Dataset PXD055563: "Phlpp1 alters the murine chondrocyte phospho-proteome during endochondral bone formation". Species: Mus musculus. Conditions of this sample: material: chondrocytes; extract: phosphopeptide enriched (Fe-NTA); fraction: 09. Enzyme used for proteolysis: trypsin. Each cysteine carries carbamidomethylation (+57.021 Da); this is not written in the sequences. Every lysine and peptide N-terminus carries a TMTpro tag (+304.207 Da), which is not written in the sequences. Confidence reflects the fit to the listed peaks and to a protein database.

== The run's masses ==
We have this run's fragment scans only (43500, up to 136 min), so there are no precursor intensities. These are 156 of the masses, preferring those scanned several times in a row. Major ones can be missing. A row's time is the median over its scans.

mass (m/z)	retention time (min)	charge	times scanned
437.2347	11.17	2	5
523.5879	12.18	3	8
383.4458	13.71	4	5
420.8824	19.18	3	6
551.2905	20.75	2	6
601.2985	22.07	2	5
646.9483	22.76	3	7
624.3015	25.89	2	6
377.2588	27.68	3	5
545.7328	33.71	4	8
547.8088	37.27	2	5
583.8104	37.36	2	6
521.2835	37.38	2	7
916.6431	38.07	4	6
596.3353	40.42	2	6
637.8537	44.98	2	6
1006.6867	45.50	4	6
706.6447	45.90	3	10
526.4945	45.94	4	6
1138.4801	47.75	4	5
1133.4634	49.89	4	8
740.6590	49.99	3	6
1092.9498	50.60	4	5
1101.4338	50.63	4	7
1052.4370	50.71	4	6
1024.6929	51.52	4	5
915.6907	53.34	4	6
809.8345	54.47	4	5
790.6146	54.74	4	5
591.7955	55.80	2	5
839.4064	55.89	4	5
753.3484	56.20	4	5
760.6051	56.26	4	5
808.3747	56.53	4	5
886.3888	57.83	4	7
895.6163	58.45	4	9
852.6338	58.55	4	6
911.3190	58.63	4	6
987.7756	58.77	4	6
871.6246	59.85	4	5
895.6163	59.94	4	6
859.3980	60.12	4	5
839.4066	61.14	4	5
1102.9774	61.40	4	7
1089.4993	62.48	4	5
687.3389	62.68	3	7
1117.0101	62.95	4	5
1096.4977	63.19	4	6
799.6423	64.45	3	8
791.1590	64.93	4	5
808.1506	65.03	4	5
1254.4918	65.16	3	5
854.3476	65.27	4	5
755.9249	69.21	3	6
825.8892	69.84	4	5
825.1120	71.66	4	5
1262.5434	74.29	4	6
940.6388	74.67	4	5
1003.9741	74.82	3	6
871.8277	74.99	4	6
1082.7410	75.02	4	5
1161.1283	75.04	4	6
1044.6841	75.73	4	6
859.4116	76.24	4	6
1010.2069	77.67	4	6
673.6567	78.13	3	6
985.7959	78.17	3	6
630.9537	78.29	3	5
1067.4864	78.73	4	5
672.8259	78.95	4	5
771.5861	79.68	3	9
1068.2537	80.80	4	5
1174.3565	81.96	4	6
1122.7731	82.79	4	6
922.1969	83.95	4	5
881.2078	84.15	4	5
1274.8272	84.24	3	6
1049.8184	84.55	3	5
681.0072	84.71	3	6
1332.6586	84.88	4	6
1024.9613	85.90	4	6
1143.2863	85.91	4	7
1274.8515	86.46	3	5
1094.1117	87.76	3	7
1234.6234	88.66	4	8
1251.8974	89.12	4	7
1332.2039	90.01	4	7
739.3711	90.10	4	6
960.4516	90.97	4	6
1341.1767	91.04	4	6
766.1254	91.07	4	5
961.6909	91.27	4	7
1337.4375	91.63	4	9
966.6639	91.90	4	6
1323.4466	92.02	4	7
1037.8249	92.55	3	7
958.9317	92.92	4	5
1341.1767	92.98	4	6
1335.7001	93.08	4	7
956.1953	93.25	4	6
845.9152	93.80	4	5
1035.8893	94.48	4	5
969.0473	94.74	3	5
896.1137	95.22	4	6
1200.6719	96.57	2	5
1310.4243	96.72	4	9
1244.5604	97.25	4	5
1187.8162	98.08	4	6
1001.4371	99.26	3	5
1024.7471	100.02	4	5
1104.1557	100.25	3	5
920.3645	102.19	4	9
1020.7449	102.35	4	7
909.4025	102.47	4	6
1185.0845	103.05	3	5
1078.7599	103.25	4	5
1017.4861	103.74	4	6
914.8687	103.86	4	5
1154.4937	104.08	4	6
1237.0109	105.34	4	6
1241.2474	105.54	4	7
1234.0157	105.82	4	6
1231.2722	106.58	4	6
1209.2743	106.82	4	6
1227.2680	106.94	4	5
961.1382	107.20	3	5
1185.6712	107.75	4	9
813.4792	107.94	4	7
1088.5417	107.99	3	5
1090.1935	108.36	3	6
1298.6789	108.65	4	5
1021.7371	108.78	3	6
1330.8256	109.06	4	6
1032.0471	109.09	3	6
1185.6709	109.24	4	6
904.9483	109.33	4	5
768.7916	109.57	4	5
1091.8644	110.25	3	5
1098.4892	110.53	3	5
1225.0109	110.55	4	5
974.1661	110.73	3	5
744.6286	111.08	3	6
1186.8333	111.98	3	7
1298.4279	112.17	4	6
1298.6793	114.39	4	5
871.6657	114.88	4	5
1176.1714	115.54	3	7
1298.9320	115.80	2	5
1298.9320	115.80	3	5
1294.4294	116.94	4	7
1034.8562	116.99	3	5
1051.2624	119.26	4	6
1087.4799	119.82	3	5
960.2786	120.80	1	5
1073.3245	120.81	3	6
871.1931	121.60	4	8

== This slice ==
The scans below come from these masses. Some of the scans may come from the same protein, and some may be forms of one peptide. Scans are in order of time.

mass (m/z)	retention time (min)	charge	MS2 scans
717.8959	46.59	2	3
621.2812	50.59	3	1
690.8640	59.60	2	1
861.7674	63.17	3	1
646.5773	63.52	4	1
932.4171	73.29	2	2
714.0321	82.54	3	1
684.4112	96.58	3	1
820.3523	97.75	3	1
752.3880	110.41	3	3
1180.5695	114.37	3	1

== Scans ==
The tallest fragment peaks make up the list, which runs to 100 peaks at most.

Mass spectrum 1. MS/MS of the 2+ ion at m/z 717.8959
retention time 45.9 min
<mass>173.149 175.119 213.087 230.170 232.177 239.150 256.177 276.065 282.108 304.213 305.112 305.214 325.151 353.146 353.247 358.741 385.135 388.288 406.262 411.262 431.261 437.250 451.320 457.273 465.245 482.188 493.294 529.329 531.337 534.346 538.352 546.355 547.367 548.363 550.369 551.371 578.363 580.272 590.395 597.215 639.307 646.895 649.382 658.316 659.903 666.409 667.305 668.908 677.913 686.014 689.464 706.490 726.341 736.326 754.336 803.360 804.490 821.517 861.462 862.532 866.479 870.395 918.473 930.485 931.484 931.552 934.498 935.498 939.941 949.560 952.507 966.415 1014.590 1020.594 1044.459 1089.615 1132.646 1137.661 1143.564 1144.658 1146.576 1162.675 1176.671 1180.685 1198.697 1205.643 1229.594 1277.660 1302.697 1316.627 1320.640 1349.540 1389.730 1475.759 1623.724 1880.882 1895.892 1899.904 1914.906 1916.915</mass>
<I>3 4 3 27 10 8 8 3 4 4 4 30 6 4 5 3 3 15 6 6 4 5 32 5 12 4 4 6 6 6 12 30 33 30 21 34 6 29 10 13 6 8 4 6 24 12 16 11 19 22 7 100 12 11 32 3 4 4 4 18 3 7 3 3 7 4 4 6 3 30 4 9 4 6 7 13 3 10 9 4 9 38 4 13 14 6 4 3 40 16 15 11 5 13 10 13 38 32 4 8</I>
Candidate: TS[Phospho]PVQSK (high)
Protein: Growth arrest-specific protein 2 (Gas2, P11862)
Annotation:
y1+ 451.320
y2+ 538.352
y3+ 666.409
y5+ 862.532
b1+ 406.262
y3-NH3+ 649.382
y6-H3PO4+ 931.552
precursor-H3PO4++ 668.908
cleaved tag 305.214

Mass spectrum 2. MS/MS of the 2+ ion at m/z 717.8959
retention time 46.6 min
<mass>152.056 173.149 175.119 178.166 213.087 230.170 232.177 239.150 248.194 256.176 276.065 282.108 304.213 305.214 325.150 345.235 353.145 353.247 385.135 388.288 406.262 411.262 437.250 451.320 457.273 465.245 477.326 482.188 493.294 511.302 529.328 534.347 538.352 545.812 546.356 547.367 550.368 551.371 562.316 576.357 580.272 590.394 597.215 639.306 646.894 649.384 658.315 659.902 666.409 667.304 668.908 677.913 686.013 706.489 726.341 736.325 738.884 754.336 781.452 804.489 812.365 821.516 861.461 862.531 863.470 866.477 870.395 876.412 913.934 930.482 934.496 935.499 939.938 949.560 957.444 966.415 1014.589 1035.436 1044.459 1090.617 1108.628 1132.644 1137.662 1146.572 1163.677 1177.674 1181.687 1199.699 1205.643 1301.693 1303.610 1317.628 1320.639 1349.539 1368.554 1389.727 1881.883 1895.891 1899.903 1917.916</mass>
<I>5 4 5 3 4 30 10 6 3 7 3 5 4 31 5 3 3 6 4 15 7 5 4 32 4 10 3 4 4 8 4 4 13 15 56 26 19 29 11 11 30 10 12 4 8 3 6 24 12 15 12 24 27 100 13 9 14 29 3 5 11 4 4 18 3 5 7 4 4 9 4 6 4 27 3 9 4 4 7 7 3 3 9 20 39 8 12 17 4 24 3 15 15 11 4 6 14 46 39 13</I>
Same precursor as scan 1. Shared peaks include scan 1's b1+, y1+, y2+, y3+ and y5+.
Candidate: TS[Phospho]PVQSK (high)
Protein: Growth arrest-specific protein 2 (Gas2, P11862)
Annotation:
y1+ 451.320
y2+ 538.352
y3+ 666.409
y5+ 862.531
b1+ 406.262
y3-NH3+ 649.384
precursor-H3PO4++ 668.908
cleaved tag 305.214

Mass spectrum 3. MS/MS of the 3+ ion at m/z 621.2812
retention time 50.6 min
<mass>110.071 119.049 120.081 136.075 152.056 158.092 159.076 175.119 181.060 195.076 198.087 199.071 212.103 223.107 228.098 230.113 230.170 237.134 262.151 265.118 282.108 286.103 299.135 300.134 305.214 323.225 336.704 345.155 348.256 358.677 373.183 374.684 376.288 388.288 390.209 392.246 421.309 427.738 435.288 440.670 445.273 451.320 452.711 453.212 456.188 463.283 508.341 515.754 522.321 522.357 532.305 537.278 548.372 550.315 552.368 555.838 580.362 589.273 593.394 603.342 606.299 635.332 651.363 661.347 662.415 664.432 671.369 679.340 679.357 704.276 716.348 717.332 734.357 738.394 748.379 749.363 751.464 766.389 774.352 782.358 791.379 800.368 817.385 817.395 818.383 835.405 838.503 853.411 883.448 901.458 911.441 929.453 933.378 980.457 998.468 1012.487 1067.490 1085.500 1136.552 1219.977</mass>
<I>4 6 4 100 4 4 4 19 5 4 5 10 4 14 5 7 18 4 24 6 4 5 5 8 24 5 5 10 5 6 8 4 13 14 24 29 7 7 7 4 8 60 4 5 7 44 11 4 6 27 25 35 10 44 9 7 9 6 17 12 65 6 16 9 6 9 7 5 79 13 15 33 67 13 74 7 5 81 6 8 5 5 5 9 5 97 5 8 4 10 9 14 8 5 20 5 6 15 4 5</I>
Candidate: SASESYTQS[Phospho]FQSR (very high)
Protein: Phosphatidylinositol 4-kinase type 2-alpha (Pi4k2a, Q2TBE6)
Annotation:
y1+ 175.119
y2+ 262.151
y3+ 390.209
y4+ 537.278
y5+ 704.276
y7+ 933.378
b1+ 392.246
b2+ 463.283
b3+ 550.315
b4+ 679.357
b5+ 766.389
b6+ 929.453
y1-NH3+ 158.092
y3-NH3+ 373.183
y5-H3PO4+ 606.299
y6-H3PO4+ 734.357
y7-H3PO4+ 835.405
y8-H3PO4+ 998.468
y9-H3PO4+ 1085.500
b2-H2O+ 445.273
b3-H2O+ 532.305
b4-H2O+ 661.347
b5-H2O+ 748.379
b6-H2O+ 911.441
b7-H2O+ 1012.487
a2+ 435.288
a3+ 522.321
a4+ 651.363
a5+ 738.394
a6+ 901.458
int. AS 159.076
int. TQ-H2O 212.103
int. TQ 230.113
int. YT 265.118
imm. F 120.081
imm. Y 136.075
cleaved tag 305.214

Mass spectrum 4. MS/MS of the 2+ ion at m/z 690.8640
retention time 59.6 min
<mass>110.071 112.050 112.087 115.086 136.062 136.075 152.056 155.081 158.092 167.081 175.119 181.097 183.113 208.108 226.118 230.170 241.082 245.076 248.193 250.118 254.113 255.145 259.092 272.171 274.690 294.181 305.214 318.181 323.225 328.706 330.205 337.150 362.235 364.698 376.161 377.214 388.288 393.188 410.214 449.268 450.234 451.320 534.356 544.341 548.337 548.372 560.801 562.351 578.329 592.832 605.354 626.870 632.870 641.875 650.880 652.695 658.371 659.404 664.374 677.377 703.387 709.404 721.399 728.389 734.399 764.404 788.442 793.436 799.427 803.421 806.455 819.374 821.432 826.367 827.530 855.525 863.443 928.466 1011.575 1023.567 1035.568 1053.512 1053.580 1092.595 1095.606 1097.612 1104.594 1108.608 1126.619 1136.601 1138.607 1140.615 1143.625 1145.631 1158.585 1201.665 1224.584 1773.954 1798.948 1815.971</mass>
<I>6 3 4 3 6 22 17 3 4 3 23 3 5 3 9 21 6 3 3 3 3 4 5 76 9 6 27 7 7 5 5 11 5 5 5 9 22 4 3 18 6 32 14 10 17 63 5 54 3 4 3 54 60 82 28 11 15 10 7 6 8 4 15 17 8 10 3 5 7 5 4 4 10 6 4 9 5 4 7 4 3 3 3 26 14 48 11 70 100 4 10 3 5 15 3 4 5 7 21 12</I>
Candidate: GSLPPVSS[Phospho]PR (high); GSLPPVS[Phospho]SPR (very low)
Protein: Multiple PDZ domain protein (Mpdz, Q8VBX6)
Annotation for the first candidate:
y1+ 175.119
y2+ 272.171
y7+ 819.374
b1+ 362.235
b2+ 449.268
b3+ 562.351
b4+ 659.404
b6+ 855.525
y1-NH3+ 158.092
y2-NH3+ 255.145
y7-H3PO4+ 721.399
b3-H2O+ 544.341
b8-H3PO4+ 1011.575
a3+ 534.356
a6+ 827.530
precursor-H3PO4++ 641.875
int. PPV 294.181
imm. R-NH3 112.087
cleaved tag 305.214

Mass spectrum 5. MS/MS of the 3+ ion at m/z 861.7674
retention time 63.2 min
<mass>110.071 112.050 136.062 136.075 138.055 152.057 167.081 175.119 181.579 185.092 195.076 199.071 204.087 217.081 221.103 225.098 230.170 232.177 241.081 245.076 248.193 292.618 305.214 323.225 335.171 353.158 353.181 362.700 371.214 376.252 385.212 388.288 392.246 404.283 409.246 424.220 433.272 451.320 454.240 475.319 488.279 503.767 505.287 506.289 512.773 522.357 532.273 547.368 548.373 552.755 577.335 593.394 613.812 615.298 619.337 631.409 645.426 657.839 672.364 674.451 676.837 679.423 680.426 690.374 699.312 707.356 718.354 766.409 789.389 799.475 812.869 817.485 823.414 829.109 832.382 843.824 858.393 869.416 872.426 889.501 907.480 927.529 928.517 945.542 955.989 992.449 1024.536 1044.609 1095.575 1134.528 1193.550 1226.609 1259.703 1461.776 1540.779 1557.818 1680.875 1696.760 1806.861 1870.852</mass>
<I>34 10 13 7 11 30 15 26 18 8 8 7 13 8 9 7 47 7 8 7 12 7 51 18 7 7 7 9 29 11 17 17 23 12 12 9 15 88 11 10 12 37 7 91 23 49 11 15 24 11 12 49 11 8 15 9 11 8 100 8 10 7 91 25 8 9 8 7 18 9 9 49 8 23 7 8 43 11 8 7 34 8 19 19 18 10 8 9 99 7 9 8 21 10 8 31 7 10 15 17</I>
Candidate: SNPS[Phospho]PPSAAMGSAVQHSAAK (high); SNPSPPS[Phospho]AAMGSAVQHSAAK (very low)
Protein: Nuclear pore complex protein Nup214 (Nup214, Q80U93)
Annotation for the first candidate:
y1+ 451.320
y2+ 522.357
y3+ 593.394
y4+ 680.426
y5+ 817.485
y5++ 409.246
y6+ 945.542
y7+ 1044.609
y10+ 1259.703
y12+ 1461.776
y16++ 907.480
b1+ 392.246
b2+ 506.289
b9+ 1193.550
y5-H2O+ 799.475
y6-H2O+ 927.529
y6-NH3+ 928.517
b2-H2O+ 488.279
b4-H3PO4+ 672.364
b8-H3PO4+ 1024.536
b9-H3PO4+ 1095.575
b10-H3PO4+ 1226.609
b14-H3PO4+ 1540.779
precursor-H3PO4+++ 829.109
int. PS-H2O 167.081
int. PS 185.092
int. HS 225.098
int. QHS 353.158
int. PPSA 353.181
int. PPSAA 424.220
imm. H 110.071
cleaved tag 305.214

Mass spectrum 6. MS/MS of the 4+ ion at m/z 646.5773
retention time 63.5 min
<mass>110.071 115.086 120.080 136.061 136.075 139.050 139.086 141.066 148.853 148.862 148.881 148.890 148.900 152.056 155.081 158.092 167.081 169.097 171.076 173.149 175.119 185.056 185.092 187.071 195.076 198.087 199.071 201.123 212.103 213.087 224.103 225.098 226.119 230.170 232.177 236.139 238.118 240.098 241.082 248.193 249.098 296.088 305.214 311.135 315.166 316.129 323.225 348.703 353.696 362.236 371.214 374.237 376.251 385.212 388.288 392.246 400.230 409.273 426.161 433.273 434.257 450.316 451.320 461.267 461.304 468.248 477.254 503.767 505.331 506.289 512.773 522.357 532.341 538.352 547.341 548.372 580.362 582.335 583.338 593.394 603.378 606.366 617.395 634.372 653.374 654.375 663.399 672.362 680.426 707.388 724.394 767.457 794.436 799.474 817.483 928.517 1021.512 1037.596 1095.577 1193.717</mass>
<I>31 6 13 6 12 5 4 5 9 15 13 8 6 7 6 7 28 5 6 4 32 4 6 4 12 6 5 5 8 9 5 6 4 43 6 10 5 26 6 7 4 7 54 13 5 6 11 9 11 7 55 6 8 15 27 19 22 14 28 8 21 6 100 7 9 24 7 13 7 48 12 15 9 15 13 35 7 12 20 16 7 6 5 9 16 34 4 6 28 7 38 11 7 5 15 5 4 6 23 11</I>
Same neutral mass as scan 5, at another charge and at about the same time. Shared peaks include scan 5's b1+, b2+, y1+, y2+, y3+, y4+ and y5+.
Candidate: SNPS[Phospho]PPSAAMGSAVQHSAAK (high)
Protein: Nuclear pore complex protein Nup214 (Nup214, Q80U93)
Annotation:
y1+ 451.320
y2+ 522.357
y3+ 593.394
y4+ 680.426
y5+ 817.483
b1+ 392.246
b2+ 506.289
y2-NH3+ 505.331
y4-NH3+ 663.399
y5-H2O+ 799.474
y6-NH3+ 928.517
b4-H3PO4+ 672.362
b9-H3PO4+ 1095.577
int. GSAV 315.166
imm. H 110.071
cleaved tag 305.214

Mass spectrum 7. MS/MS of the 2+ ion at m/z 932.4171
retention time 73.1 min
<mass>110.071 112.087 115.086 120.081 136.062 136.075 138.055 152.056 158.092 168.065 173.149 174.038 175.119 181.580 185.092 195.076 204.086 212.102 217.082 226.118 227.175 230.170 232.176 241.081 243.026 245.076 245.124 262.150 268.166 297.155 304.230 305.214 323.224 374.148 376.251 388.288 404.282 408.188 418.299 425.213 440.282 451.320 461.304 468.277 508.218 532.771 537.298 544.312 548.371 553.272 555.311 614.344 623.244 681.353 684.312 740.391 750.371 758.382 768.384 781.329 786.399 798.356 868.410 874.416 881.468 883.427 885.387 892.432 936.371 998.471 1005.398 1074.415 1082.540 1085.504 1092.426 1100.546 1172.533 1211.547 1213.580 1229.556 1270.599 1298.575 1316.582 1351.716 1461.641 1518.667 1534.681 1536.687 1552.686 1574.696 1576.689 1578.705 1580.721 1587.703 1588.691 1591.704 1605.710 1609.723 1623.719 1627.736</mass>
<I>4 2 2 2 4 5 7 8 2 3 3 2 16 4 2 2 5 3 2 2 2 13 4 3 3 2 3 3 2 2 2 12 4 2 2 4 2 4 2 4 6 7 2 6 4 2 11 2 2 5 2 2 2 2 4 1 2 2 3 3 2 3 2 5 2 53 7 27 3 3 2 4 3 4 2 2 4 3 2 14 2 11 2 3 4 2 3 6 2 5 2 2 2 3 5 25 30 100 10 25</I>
Candidate: YS[Phospho]GSSLSNMGAYSR (high)
Protein: Pleckstrin homology-like domain family B member 2 (Phldb2, Q8K1N2)
Annotation:
y1+ 175.119
y2+ 262.150
y3+ 425.213
y5+ 553.272
y6+ 684.312
y7+ 798.356
y8+ 885.387
y9+ 998.471
y10+ 1085.504
y11+ 1172.533
y12+ 1229.556
b1+ 468.277
y1-NH3+ 158.092
y2-NH3+ 245.124
y3-NH3+ 408.188
y7-NH3+ 781.329
y12-H2O+ 1211.547
y13-H3PO4+ 1298.575
b2-H3PO4+ 537.298
b4-H3PO4+ 681.353
b5-H3PO4+ 768.384
b6-H3PO4+ 881.468
b8-H3PO4+ 1082.540
b9-H3PO4+ 1213.580
b10-H3PO4+ 1270.599
a1+ 440.282
precursor-H3PO4++ 883.427
int. NMGA 374.148
imm. R-NH3 112.087
imm. Y 136.075
cleaved tag 305.214

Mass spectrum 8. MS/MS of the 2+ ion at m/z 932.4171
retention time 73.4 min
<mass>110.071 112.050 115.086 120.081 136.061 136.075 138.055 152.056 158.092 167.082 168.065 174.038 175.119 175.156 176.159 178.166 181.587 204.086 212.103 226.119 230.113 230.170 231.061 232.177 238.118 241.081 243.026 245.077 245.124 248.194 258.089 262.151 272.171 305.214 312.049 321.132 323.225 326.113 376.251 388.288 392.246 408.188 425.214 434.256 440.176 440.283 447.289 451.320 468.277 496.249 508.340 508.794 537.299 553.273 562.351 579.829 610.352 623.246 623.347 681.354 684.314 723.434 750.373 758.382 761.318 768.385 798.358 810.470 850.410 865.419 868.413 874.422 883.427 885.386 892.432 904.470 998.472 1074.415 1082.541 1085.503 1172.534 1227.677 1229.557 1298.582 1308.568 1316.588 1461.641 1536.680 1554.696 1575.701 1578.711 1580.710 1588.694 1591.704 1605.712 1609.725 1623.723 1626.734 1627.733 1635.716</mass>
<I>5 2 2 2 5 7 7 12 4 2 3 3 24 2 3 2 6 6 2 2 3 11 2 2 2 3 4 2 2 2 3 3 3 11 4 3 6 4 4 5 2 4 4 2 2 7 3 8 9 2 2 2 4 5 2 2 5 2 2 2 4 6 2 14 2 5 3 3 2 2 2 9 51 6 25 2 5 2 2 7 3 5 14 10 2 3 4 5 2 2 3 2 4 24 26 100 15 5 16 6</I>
The same precursor as scan 7 and at about the same time. Recurring here: that scan's y5+, y6+, y7+, y8+, y9+, y10+, y11+ and y12+.
Candidate: YS[Phospho]GSSLSNMGAYSR (very high)
Protein: Pleckstrin homology-like domain family B member 2 (Phldb2, Q8K1N2)
Annotation:
y1+ 175.119
y2+ 262.151
y3+ 425.214
y4+ 496.249
y5+ 553.273
y6+ 684.314
y7+ 798.358
y8+ 885.386
y9+ 998.472
y10+ 1085.503
y11+ 1172.534
y12+ 1229.557
b1+ 468.277
y1-NH3+ 158.092
y2-NH3+ 245.124
y3-NH3+ 408.188
y13-H3PO4+ 1298.582
b2-H3PO4+ 537.299
b4-H3PO4+ 681.354
b4-H2O+ 761.318
b5-H3PO4+ 768.385
b8-H3PO4+ 1082.541
a1+ 440.283
precursor-H3PO4++ 883.427
imm. Y 136.075
cleaved tag 305.214

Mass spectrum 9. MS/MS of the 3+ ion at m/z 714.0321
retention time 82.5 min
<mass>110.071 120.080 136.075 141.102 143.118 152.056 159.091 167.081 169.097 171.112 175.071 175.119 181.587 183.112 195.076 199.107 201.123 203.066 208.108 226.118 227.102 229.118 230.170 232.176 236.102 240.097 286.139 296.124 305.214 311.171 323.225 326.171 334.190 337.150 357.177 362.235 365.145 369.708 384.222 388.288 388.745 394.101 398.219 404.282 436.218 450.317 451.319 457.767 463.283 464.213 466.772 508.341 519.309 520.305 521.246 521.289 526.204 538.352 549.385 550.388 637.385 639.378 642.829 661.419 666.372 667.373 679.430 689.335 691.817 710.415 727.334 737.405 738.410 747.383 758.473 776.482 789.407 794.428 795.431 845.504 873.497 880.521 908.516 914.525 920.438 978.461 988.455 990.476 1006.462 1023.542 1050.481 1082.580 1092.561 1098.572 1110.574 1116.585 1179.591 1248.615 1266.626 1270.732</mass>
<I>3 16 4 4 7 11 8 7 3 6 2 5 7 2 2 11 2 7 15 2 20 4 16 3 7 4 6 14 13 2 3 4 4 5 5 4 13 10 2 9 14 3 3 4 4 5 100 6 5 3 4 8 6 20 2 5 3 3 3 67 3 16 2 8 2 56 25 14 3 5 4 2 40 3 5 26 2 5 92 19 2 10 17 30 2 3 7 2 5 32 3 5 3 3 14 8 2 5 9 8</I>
Candidate: GTGFAGIDSSS[Phospho]PEVK (high)
Protein: Poly(rC)-binding protein 1 (Pcbp1, P60335)
Annotation:
y1+ 451.319
y2+ 550.388
y3+ 679.430
y4+ 776.482
y4++ 388.745
b1+ 362.235
b2+ 463.283
b3+ 520.305
b4+ 667.373
b5+ 738.410
b6+ 795.431
b7+ 908.516
b8+ 1023.542
b9+ 1110.574
y3-H2O+ 661.419
y4-H2O+ 758.473
y5-H3PO4+ 845.504
y6-H3PO4++ 466.772
b9-H2O+ 1092.561
b10-H2O+ 1179.591
b11-H3PO4+ 1266.626
a4+ 639.378
a5+ 710.415
a7+ 880.521
a9+ 1082.580
int. GI-CO 143.118
int. GI 171.112
int. SS 175.071
int. PE-CO 199.107
int. ID-CO 201.123
int. DS 203.066
int. PE 227.102
int. ID 229.118
int. GID 286.139
int. PEV 326.171
int. AGID 357.177
int. S[Phospho]PE 394.101
imm. F 120.080
cleaved tag 305.214

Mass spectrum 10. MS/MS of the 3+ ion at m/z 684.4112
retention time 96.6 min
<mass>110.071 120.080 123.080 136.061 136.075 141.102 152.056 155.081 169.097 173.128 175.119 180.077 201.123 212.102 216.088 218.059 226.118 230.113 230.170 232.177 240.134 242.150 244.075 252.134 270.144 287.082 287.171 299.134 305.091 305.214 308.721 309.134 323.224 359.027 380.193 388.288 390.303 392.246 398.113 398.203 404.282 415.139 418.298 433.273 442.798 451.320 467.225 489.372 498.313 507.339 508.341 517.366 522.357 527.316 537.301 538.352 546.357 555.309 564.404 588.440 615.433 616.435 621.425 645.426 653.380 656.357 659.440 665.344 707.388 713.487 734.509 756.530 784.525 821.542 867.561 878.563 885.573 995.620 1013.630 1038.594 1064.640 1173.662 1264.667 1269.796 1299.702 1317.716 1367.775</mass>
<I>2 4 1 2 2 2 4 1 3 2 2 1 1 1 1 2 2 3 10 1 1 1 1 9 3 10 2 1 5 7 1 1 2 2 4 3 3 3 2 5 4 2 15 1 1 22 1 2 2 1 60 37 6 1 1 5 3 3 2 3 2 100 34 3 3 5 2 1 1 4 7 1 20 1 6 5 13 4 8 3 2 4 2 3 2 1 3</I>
Candidate: LVVPATQCGSLIGK (very high)
Protein: Poly(rC)-binding protein 1 (Pcbp1, P60335)
Annotation:
y1+ 451.320
y2+ 508.341
y3+ 621.425
y4+ 734.509
y5+ 821.542
y6+ 878.563
y7+ 1038.594
b1+ 418.298
b2+ 517.366
b3+ 616.435
b4+ 713.487
b5+ 784.525
b6+ 885.573
b7+ 1013.630
b8+ 1173.662
b10+ 1317.716
b6-H2O+ 867.561
b7-H2O+ 995.620
b10-H2O+ 1299.702
a1+ 390.303
a2+ 489.372
a3+ 588.440
a5+ 756.530
int. PA-CO 141.102
int. PA 169.097
int. SL-CO 173.128
int. SL 201.123
int. TQ-H2O 212.102
int. CG 218.059
int. TQ 230.113
int. PAT-H2O 252.134
int. PAT 270.144
int. CGS-H2O 287.082
int. CGS 305.091
int. PATQ 398.203
cleaved tag 305.214

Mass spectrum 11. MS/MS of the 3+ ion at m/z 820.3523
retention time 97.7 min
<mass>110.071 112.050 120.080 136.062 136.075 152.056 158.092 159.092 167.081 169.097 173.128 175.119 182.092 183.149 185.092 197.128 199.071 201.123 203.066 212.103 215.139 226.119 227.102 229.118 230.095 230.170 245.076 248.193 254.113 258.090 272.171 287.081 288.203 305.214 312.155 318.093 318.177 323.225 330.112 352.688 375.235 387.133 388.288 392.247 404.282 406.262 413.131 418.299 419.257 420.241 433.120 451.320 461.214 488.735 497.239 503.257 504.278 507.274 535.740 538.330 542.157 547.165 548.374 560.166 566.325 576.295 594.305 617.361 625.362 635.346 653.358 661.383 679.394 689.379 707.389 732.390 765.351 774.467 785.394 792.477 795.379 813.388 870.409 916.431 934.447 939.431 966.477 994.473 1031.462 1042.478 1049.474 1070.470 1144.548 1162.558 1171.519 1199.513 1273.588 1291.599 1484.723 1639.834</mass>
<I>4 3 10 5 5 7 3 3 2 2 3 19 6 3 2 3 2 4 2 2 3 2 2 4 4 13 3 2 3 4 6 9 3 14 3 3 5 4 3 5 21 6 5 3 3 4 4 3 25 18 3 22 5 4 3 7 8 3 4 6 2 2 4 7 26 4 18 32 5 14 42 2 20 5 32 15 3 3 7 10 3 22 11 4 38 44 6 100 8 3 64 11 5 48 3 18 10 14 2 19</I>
Candidate: NFSCGS[Phospho]MELDDSDLESLR (very high)
Protein: Pleckstrin homology-like domain family B member 2 (Phldb2, Q8K1N2)
Annotation:
y1+ 175.119
y2+ 288.203
y3+ 375.235
y4+ 504.278
y5+ 617.361
y6+ 732.390
y8+ 934.447
y9+ 1049.474
y10+ 1162.558
y11+ 1291.599
b1+ 419.257
b2+ 566.325
b3+ 653.358
b4+ 813.388
b5+ 870.409
y1-NH3+ 158.092
y8-H2O+ 916.431
y9-H2O+ 1031.462
y10-H2O+ 1144.548
y11-H2O+ 1273.588
b3-H2O+ 635.346
b4-H2O+ 795.379
b6-H3PO4+ 939.431
b7-H3PO4+ 1070.470
b8-H3PO4+ 1199.513
a2+ 538.330
a3+ 625.362
a4+ 785.394
int. SL-CO 173.128
int. SL 201.123
int. DS 203.066
int. LD 229.118
int. DDS 318.093
int. DDSD 433.120
imm. F 120.080
cleaved tag 305.214

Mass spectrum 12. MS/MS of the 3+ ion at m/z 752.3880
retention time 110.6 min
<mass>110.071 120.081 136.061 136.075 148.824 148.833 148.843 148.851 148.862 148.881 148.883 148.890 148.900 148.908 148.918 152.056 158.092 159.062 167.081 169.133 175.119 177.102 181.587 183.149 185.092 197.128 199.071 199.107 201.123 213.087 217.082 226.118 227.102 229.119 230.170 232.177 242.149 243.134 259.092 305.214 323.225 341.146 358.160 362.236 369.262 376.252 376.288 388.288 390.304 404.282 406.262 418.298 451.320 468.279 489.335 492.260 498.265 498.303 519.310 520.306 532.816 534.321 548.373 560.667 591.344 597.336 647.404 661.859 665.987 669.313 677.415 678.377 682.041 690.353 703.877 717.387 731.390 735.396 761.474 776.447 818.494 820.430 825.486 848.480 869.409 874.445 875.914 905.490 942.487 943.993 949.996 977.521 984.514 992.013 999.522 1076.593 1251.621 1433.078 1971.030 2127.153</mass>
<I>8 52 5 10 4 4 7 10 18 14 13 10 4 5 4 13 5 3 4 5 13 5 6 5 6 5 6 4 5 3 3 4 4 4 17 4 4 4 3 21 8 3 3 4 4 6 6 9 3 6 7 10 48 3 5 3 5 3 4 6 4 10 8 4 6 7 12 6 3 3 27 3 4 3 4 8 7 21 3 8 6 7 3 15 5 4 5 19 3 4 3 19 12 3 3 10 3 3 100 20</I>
Candidate: unknown
A peptide near this m/z would explain some peaks: SQASGIEVIQLFPEK, charge 3, m/z 752.10; its peaks: y1+ 451.320, b2+ 520.306, b3+ 591.344, y3+ 677.415, b4+ 678.377, b5+ 735.396, b6+ 848.480, b7+ 977.521, b8+ 1076.593

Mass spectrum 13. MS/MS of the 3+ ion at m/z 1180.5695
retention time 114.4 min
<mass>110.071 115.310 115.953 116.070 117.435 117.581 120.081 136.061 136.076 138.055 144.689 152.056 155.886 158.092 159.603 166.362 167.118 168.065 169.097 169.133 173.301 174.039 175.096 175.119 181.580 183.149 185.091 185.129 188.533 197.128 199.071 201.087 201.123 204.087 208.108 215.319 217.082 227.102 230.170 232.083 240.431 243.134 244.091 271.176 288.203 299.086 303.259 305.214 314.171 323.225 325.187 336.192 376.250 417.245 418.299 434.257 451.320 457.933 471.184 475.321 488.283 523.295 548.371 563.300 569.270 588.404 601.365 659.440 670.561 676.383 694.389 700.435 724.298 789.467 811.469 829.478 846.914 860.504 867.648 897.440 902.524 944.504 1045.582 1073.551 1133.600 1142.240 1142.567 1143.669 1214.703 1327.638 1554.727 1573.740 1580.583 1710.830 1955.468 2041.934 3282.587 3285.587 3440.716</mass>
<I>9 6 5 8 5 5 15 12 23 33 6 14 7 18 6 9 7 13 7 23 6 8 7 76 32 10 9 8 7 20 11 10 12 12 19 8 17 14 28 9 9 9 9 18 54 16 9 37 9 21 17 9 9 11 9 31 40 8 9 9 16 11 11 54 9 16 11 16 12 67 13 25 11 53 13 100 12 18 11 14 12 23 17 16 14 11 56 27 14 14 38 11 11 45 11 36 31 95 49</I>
Candidate: EELIAQGLLESEDRPAEDS[Phospho]EDEVLAELR (very high)
Protein: Transcriptional adapter 3 (Tada3, Q8R0L9)
Annotation:
y1+ 175.119
y2+ 288.203
y3+ 417.245
y4+ 488.283
y5+ 601.365
y6+ 700.435
y7+ 829.478
y8+ 944.504
y9+ 1073.551
b1+ 434.257
b2+ 563.300
b3+ 676.383
b4+ 789.467
b5+ 860.504
b7+ 1045.582
y1-NH3+ 158.092
y2-NH3+ 271.176
y7-H2O+ 811.469
y10-H3PO4+ 1142.567
y14-H3PO4+ 1554.727
y15-H3PO4+ 1710.830
y18-H3PO4+ 2041.934
int. PA 169.097
int. IA 185.129
int. ES-H2O 199.071
int. AE 201.087
int. ES 217.082
int. EL 243.134
int. LAE 314.171
cleaved tag 305.214

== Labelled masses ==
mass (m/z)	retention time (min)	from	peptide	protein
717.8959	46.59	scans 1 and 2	TS[Phospho]PVQSK	Gas2
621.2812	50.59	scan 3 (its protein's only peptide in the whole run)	SASESYTQS[Phospho]FQSR	Pi4k2a (rests on one peptide)
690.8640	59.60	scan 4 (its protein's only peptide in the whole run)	GSLPPVSS[Phospho]PR (site uncertain)	Mpdz (rests on one peptide)
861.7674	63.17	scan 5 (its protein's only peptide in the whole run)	SNPS[Phospho]PPSAAMGSAVQHSAAK (site uncertain)	Nup214 (rests on one peptide)
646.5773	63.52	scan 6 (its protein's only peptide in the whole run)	SNPS[Phospho]PPSAAMGSAVQHSAAK	Nup214 (rests on one peptide)
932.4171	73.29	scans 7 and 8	YS[Phospho]GSSLSNMGAYSR	Phldb2
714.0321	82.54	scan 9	GTGFAGIDSSS[Phospho]PEVK	Pcbp1
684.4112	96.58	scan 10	LVVPATQCGSLIGK	Pcbp1
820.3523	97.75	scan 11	NFSCGS[Phospho]MELDDSDLESLR	Phldb2
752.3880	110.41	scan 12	unlabelled	-
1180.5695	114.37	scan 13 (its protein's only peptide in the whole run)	EELIAQGLLESEDRPAEDS[Phospho]EDEVLAELR	Tada3 (rests on one peptide)

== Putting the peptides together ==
- Scans 7, 8 and 11: 2 peptides of Pleckstrin homology-like domain family B member 2 (Phldb2, Q8K1N2). These scans cover residues 240-253 and 378-395 of its 1249 residues.
- Scans 9 and 10: 2 peptides of Poly(rC)-binding protein 1 (Pcbp1, P60335). These scans cover residues 102-115 and 254-268 of its 356 residues.